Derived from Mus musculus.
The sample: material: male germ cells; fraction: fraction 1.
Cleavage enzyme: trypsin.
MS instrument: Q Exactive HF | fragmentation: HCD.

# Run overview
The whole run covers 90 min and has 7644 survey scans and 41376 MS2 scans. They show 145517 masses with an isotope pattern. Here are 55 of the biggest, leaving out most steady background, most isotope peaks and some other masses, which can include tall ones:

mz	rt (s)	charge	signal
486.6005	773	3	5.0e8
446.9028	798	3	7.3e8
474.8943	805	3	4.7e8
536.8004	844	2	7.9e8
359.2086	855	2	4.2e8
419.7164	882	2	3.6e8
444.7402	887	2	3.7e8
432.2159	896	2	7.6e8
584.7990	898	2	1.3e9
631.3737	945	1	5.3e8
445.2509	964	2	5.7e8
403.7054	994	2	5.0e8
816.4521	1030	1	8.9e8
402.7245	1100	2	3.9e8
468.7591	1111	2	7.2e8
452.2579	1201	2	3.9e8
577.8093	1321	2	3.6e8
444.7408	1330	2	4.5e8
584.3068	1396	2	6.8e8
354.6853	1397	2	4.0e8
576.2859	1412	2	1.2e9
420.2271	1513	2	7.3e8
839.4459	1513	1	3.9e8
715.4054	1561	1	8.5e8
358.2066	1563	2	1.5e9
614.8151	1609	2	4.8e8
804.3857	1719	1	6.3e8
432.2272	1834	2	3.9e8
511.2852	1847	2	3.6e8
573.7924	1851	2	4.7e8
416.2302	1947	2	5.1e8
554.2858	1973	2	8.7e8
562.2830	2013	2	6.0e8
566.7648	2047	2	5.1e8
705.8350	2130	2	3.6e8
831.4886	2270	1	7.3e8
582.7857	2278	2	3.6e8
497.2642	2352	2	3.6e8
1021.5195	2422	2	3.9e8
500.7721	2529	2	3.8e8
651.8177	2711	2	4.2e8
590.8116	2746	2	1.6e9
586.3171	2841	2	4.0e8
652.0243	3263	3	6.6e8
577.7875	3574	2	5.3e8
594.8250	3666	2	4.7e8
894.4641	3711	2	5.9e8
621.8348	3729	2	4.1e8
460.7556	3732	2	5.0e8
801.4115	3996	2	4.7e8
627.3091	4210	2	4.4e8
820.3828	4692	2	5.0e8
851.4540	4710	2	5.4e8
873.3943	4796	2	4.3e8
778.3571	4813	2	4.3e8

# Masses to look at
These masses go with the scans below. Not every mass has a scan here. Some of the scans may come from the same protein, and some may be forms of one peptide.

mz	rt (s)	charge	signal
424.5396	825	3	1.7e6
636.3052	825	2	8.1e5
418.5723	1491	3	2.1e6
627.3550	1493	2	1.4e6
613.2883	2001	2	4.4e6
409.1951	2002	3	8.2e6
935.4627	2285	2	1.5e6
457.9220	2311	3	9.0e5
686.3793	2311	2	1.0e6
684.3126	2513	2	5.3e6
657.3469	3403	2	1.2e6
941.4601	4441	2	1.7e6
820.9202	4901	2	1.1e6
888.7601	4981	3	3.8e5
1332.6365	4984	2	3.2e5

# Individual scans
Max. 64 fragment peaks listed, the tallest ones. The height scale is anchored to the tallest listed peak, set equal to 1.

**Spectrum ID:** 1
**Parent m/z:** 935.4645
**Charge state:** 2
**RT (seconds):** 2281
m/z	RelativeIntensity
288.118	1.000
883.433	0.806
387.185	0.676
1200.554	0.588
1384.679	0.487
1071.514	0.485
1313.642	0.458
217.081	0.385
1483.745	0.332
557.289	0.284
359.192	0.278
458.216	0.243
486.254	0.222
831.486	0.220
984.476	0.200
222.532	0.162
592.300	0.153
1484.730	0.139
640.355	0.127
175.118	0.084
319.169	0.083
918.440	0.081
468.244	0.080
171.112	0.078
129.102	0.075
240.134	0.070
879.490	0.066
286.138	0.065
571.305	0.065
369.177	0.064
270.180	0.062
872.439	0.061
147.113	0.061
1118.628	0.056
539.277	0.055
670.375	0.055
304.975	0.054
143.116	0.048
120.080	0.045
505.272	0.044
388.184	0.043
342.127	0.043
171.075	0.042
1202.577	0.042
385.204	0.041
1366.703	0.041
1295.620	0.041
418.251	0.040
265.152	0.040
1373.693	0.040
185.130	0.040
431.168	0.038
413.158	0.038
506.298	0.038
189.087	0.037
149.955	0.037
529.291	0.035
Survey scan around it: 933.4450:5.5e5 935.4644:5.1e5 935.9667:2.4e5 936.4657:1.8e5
Call: TDAVVAIESTPGHSSVSGR (prob. 99%)
From: Separin (Espl1, P60330)
Peak annotations: 175.118 y1, 319.169 y3, 505.272 y5, 592.300 y6, 883.433 y9, 984.476 y10, 1071.514 y11, 1200.554 y12, 1313.642 y13, 1384.679 y14, 1483.745 y15, 217.081 b2, 288.118 b3, 387.185 b4, 486.254 b5, 557.289 b6, 670.375 b7, 1295.620 y13-H2O, 369.177 b4-H2O, 468.244 b5-H2O, 539.277 b6-H2O, 189.087 a2, 359.192 a4, 529.291 a6, 143.116 internal-AV-CO, 171.112 internal-AV, 270.180 internal-AVV, 286.138 internal-DAV, 385.204 internal-DAVV

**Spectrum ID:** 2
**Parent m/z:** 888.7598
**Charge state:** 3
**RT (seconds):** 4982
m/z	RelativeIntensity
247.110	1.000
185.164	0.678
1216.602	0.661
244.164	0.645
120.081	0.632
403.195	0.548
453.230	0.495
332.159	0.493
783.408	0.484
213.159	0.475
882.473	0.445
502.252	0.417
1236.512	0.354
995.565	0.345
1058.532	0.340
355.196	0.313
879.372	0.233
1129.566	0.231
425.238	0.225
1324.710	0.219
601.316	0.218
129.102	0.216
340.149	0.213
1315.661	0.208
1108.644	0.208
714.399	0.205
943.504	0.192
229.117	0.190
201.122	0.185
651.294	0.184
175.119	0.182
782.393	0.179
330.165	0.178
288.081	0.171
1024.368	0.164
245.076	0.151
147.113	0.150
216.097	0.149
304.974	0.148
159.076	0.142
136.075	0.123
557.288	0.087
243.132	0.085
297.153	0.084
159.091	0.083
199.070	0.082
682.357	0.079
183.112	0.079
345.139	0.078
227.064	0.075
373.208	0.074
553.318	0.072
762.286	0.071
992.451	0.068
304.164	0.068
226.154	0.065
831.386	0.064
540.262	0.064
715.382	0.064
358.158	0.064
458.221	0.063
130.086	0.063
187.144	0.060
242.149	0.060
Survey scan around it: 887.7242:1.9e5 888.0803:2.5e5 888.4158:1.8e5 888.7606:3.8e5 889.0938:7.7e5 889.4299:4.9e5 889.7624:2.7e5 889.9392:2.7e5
Call: VIFSDDSDLEDLVSADTQLVEEPK (prob. 99%)
From: Separin (Espl1, P60330)
Peak annotations: 147.113 y1, 244.164 y2, 373.208 y3, 502.252 y4, 601.316 y5, 714.399 y6, 943.504 y8, 1058.532 y9, 1129.566 y10, 1216.602 y11, 1315.661 y12, 213.159 b2, 879.372 b8, 992.451 b9, 1236.512 b11, 129.102 y1-H2O, 130.086 y1-NH3, 226.154 y2-H2O, 355.196 y3-H2O, 185.164 a2, 159.076 internal-SA, 201.122 internal-DL-CO, 227.064 internal-ED-H2O, 229.117 internal-DL, 242.149 internal-QL, 243.132 internal-LE, 245.076 internal-ED, 340.149 internal-DLE-H2O, 345.139 internal-DTQ, 358.158 internal-DLE, 458.221 internal-DTQL, 120.081 F immonium

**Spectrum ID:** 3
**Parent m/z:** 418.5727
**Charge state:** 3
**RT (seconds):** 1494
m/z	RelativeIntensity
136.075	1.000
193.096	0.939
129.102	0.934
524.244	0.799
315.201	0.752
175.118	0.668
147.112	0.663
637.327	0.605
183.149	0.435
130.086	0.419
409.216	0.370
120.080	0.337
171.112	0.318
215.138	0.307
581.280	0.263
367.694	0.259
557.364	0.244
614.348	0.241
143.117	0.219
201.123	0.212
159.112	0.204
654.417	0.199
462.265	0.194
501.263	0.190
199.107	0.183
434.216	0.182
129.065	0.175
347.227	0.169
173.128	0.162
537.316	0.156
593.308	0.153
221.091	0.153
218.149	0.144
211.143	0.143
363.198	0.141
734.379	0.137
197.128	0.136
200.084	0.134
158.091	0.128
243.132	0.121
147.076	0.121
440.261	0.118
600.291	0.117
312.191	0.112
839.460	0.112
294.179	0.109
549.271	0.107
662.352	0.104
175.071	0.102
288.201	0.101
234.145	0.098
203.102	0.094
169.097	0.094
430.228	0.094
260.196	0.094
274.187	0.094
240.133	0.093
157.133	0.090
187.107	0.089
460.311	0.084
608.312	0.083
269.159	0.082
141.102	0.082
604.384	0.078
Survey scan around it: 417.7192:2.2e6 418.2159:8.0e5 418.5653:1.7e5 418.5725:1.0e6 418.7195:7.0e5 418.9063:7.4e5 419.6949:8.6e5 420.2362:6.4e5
Call: LEKDNPPITVK (prob. 90%)
From: Separin (Espl1, P60330)
Peak annotations: 147.112 y1, 347.227 y3, 460.311 y4, 557.364 y5, 654.417 y6, 243.132 b2, 600.291 b5, 129.102 y1-H2O, 130.086 y1-NH3, 215.138 a2

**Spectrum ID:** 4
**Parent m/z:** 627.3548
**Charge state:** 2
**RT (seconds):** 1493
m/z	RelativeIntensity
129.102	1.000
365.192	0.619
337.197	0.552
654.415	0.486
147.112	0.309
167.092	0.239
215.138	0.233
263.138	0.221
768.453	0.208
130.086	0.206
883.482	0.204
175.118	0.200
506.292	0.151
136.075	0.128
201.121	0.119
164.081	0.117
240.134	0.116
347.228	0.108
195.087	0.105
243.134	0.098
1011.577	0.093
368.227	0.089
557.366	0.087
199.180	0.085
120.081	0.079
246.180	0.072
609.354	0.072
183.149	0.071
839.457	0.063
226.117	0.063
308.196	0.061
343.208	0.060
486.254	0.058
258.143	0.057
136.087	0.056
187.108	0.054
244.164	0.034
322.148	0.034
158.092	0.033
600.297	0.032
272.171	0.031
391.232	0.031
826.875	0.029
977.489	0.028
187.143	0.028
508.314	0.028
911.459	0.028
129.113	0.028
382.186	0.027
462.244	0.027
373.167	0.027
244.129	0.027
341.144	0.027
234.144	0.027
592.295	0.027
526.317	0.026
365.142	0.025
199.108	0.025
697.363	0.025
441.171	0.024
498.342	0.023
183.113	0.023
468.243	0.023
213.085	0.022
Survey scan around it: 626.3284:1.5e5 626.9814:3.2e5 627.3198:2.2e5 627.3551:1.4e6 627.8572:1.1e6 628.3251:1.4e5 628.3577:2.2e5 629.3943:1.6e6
Same neutral mass as scan 3, in a different charge state and at about the same time. The peaks in common include scan 3's b2, b5, y1, y3, y5 and y6.
Call: LEKDNPPITVK (prob. 99%)
From: Separin (Espl1, P60330)
Peak annotations: 147.112 y1, 246.180 y2, 347.228 y3, 557.366 y5, 654.415 y6, 768.453 y7, 883.482 y8, 1011.577 y9, 506.292 y9^2, 243.134 b2, 486.254 b4, 600.297 b5, 129.102 y1-H2O, 130.086 y1-NH3, 468.243 b4-H2O, 215.138 a2, 308.196 internal-PPI, 373.167 internal-EKD, 508.314 internal-PPITV

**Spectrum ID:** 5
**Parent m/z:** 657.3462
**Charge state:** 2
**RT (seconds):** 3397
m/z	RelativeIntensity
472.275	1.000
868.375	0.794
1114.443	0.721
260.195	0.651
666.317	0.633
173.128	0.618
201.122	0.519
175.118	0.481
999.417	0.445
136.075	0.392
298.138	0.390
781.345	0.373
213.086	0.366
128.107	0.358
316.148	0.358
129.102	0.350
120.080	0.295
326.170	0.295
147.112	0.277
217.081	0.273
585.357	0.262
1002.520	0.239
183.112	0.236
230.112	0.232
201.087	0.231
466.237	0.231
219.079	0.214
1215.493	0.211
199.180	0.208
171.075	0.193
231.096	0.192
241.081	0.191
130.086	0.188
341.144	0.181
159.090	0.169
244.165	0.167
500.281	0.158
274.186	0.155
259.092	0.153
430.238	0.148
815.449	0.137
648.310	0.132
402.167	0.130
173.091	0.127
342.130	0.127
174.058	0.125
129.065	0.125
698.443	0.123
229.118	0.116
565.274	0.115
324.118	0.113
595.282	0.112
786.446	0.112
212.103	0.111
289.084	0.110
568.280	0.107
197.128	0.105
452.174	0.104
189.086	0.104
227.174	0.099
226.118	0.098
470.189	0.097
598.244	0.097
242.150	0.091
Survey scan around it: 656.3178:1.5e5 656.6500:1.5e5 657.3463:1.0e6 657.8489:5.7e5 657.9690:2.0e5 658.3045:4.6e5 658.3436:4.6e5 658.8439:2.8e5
Call: EETQQLLPDLK (prob. 99%)
From: Separin (Espl1, P60330)
Peak annotations: 147.112 y1, 260.195 y2, 472.275 y4, 585.357 y5, 698.443 y6, 259.092 b2, 129.102 y1-H2O, 130.086 y1-NH3, 241.081 b2-H2O, 342.130 b3-H2O, 470.189 b4-H2O, 598.244 b5-H2O, 231.096 a2, 326.170 internal-LPD

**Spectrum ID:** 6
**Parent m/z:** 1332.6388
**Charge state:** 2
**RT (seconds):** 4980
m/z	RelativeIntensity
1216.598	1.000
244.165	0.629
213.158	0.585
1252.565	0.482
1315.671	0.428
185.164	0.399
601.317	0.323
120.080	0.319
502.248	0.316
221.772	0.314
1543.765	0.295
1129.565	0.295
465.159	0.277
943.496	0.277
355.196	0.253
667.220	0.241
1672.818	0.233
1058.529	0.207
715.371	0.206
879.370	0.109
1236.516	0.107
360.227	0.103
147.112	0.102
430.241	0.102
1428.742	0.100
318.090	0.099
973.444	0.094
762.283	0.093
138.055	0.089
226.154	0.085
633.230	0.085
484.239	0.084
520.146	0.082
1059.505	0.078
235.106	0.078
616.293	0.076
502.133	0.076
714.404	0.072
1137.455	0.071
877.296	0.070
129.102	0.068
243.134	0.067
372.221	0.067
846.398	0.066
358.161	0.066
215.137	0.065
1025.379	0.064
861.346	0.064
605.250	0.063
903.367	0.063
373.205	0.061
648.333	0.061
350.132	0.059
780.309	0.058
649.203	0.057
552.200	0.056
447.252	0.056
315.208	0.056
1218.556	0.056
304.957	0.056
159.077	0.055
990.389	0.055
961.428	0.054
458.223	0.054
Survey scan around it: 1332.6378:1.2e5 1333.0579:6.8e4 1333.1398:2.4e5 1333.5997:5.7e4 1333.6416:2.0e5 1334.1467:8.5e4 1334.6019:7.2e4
The same neutral mass as scan 2, at another charge and at about the same time. The peaks in common include that scan's y4, y5, y6, y8, y9, y10, y11 and y12.
Call: VIFSDDSDLEDLVSADTQLVEEPK (prob. 99%)
From: Separin (Espl1, P60330)
Peak annotations: 147.112 y1, 244.165 y2, 373.205 y3, 502.248 y4, 601.317 y5, 714.404 y6, 943.496 y8, 1058.529 y9, 1129.565 y10, 1216.598 y11, 1315.671 y12, 1428.742 y13, 1543.765 y14, 1672.818 y15, 213.158 b2, 360.227 b3, 447.252 b4, 879.370 b8, 1236.516 b11, 129.102 y1-H2O, 226.154 y2-H2O, 355.196 y3-H2O, 484.239 y4-H2O, 861.346 b8-H2O, 185.164 a2, 159.077 internal-SA, 215.137 internal-LE-CO, 235.106 internal-FS, 243.134 internal-LE, 318.090 internal-SDD, 350.132 internal-FSD, 358.161 internal-DLE, 458.223 internal-DTQL, 465.159 internal-FSDD, 120.080 F immonium

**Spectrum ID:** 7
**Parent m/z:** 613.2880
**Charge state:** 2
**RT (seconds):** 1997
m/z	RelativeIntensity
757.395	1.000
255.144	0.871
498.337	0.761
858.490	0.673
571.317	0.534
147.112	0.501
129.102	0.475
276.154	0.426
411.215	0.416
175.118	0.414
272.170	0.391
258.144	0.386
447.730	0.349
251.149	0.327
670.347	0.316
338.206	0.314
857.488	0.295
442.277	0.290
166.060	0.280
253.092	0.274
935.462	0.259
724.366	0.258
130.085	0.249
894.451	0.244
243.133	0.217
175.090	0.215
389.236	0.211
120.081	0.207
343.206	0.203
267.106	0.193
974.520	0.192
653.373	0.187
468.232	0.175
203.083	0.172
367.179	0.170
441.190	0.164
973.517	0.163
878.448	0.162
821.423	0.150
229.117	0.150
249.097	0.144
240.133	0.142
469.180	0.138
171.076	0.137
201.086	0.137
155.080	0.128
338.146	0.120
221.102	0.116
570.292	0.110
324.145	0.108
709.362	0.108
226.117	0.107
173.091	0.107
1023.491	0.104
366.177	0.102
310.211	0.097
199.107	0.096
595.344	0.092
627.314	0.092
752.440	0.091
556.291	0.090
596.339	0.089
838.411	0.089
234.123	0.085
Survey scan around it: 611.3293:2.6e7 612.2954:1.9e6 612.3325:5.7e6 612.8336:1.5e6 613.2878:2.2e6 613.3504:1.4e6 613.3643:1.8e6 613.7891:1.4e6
Call: MAEHWEVAPR (prob. 99%)
From: YLP motif-containing protein 1 (Ylpm1, Q9R0I7)
Peak annotations: 175.118 y1, 272.170 y2, 343.206 y3, 442.277 y4, 571.317 y5, 757.395 y6, 894.451 y7, 447.730 y7^2, 1023.491 y8, 203.083 b2, 469.180 b4, 255.144 y2-NH3, 175.090 a2, 441.190 a4, 338.146 internal-AEH

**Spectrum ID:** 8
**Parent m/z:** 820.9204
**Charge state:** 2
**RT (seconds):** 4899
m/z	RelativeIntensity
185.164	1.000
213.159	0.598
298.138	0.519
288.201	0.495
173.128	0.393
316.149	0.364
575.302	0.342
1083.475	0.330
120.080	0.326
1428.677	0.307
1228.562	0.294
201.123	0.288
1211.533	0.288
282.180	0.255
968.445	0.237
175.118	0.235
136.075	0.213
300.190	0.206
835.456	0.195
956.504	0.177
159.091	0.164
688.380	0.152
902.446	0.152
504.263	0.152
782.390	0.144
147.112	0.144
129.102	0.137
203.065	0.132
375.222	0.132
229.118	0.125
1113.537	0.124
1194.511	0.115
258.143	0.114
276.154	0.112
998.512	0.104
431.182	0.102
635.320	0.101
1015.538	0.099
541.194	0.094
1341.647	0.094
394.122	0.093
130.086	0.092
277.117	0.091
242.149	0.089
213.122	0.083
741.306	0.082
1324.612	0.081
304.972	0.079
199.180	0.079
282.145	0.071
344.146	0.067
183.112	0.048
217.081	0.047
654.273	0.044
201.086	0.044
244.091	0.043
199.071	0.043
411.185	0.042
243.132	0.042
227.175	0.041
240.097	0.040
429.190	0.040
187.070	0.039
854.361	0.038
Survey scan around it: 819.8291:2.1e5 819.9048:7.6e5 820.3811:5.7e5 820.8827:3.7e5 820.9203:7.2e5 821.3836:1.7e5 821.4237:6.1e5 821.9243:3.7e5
Call: VLSLDDYFIAEVEK (prob. 99%)
From: YLP motif-containing protein 1 (Ylpm1, Q9R0I7)
Peak annotations: 147.112 y1, 276.154 y2, 375.222 y3, 504.263 y4, 575.302 y5, 688.380 y6, 835.456 y7, 998.512 y8, 1113.537 y9, 1228.562 y10, 1341.647 y11, 1428.677 y12, 213.159 b2, 300.190 b3, 129.102 y1-H2O, 130.086 y1-NH3, 258.143 y2-H2O, 1211.533 y10-NH3, 1324.612 y11-NH3, 282.180 b3-H2O, 185.164 a2, 173.128 internal-LS-CO, 183.112 internal-LS-H2O, 201.086 internal-AE, 201.123 internal-LS, 229.118 internal-LD, 298.138 internal-SLD-H2O, 316.149 internal-SLD, 344.146 internal-LDD, 394.122 internal-DDY, 541.194 internal-DDYF, 120.080 F immonium, 136.075 Y immonium

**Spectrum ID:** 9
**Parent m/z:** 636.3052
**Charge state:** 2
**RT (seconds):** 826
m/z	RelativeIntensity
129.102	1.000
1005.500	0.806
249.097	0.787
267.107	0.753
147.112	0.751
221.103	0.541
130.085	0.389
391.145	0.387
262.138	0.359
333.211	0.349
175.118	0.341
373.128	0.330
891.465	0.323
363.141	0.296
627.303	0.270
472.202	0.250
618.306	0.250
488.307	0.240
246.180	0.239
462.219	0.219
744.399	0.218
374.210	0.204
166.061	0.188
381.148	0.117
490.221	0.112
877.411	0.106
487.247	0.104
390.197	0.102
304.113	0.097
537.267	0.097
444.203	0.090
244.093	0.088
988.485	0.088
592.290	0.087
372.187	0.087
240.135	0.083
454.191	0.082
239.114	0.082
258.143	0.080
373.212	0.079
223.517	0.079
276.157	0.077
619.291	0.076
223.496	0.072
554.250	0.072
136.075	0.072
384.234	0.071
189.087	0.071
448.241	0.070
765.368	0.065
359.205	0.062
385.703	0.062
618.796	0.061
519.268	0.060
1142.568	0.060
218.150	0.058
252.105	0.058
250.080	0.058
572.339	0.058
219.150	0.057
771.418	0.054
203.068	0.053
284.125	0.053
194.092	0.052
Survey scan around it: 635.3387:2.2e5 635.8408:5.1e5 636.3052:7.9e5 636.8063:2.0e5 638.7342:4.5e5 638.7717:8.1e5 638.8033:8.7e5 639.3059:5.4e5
Call: EHNFTRPNEK (prob. 99%)
From: BTB/POZ domain-containing protein 10 (Btbd10, Q80X66)
Peak annotations: 147.112 y1, 276.157 y2, 390.197 y3, 487.247 y4, 744.399 y6, 891.465 y7, 1005.500 y8, 1142.568 y9, 267.107 b2, 381.148 b3, 129.102 y1-H2O, 130.085 y1-NH3, 258.143 y2-H2O, 372.187 y3-H2O, 988.485 y8-NH3, 249.097 b2-H2O, 363.141 b3-H2O, 490.221 b8-NH3^2, 554.250 b9-H2O^2, 239.114 a2, 627.303 parent-H2O^2, 244.093 internal-NE, 519.268 internal-NFTR

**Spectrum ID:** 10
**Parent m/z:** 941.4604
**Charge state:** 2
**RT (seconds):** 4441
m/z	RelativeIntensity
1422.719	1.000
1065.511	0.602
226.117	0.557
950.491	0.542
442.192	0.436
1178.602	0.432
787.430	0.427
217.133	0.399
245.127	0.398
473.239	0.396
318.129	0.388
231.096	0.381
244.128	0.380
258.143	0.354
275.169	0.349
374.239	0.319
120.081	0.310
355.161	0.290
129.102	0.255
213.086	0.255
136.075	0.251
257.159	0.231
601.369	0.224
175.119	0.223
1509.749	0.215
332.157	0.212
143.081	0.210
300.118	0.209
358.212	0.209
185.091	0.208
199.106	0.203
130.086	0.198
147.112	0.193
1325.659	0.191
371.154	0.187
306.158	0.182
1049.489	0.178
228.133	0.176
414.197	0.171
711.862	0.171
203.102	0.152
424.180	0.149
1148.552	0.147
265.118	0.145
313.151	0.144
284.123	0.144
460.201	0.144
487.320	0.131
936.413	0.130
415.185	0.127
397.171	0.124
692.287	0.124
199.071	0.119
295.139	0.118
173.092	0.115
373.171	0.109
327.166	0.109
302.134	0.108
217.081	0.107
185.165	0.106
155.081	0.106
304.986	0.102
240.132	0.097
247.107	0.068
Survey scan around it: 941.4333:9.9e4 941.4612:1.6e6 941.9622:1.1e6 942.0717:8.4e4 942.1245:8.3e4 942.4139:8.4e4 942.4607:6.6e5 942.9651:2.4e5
Call: AATESPFLDYGENLVQK (prob. 99%)
From: Separin (Espl1, P60330)
Peak annotations: 147.112 y1, 275.169 y2, 374.239 y3, 487.320 y4, 601.369 y5, 787.430 y7, 950.491 y8, 1065.511 y9, 1178.602 y10, 1325.659 y11, 1422.719 y12, 711.862 y12^2, 1509.749 y13, 143.081 b2, 244.128 b3, 373.171 b4, 460.201 b5, 129.102 y1-H2O, 130.086 y1-NH3, 257.159 y2-H2O, 258.143 y2-NH3, 226.117 b3-H2O, 355.161 b4-H2O, 442.192 b5-H2O, 155.081 internal-AT-H2O, 173.092 internal-AT, 185.091 internal-SP, 199.071 internal-ES-H2O, 203.102 internal-TE-CO, 213.086 internal-TE-H2O, 217.081 internal-ES, 217.133 internal-PF-CO, 228.133 internal-NL, 231.096 internal-TE, 245.127 internal-PF, 284.123 internal-ATE-H2O, 300.118 internal-TES-H2O, 302.134 internal-ATE, 318.129 internal-TES, 332.157 internal-SPF, 358.212 internal-PFL, 414.197 internal-GENL, 473.239 internal-PFLD, 120.081 F immonium, 136.075 Y immonium

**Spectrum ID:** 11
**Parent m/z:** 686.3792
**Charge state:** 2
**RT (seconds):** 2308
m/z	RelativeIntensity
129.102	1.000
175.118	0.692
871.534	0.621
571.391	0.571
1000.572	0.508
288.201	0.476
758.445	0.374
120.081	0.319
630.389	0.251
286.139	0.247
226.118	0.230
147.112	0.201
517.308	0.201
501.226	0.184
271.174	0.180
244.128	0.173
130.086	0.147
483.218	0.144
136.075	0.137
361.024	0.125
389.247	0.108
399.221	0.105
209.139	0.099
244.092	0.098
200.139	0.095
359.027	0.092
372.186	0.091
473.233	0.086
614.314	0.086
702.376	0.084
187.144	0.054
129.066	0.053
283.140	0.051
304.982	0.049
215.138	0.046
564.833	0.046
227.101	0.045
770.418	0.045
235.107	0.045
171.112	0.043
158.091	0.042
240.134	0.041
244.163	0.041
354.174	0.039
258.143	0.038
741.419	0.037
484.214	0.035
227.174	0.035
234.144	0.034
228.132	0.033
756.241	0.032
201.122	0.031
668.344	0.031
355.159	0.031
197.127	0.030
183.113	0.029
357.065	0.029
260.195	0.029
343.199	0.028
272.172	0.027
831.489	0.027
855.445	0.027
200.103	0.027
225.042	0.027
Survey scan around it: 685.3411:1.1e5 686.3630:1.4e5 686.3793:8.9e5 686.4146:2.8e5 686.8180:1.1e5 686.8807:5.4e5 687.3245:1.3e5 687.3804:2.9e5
Call: AGDKELQLQTLR (prob. 99%)
From: Separin (Espl1, P60330)
Peak annotations: 175.118 y1, 288.201 y2, 389.247 y3, 517.308 y4, 630.389 y5, 758.445 y6, 871.534 y7, 1000.572 y8, 564.833 y9^2, 129.066 b2, 244.092 b3, 372.186 b4, 501.226 b5, 614.314 b6, 855.445 b8, 158.091 y1-NH3, 271.174 y2-NH3, 741.419 y6-NH3, 354.174 b4-H2O, 355.159 b4-NH3, 483.218 b5-H2O, 473.233 a5, 187.144 internal-TL-CO, 197.127 internal-TL-H2O, 215.138 internal-TL, 240.134 internal-KE-H2O, 244.128 internal-DK, 258.143 internal-KE, 343.199 internal-LQT

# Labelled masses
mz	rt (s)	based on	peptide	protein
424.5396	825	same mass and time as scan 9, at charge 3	EHNFTRPNEK	Btbd10
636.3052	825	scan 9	EHNFTRPNEK	Btbd10
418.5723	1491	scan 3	LEKDNPPITVK	Espl1
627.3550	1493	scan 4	LEKDNPPITVK	Espl1
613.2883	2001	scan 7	MAEHWEVAPR	Ylpm1
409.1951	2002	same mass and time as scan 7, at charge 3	MAEHWEVAPR	Ylpm1
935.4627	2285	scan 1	TDAVVAIESTPGHSSVSGR	Espl1
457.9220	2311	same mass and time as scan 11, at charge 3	AGDKELQLQTLR	Espl1
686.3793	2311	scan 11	AGDKELQLQTLR	Espl1
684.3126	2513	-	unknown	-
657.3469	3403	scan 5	EETQQLLPDLK	Espl1
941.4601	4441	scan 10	AATESPFLDYGENLVQK	Espl1
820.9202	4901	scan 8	VLSLDDYFIAEVEK	Ylpm1
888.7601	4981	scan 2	VIFSDDSDLEDLVSADTQLVEEPK	Espl1
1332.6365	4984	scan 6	VIFSDDSDLEDLVSADTQLVEEPK	Espl1

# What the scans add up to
- Scans 1, 2, 3, 4, 5, 6, 10 and 11: 6 peptides of Separin (Espl1, P60330). These scans cover residues 17-27, 554-565, 959-975, 1388-1411, 1431-1449 and 1726-1736 of its 2118 residues.
- Scans 7 and 8: 2 peptides of YLP motif-containing protein 1 (Ylpm1, Q9R0I7). These scans cover residues 1108-1121 and 1223-1232 of its 1386 residues.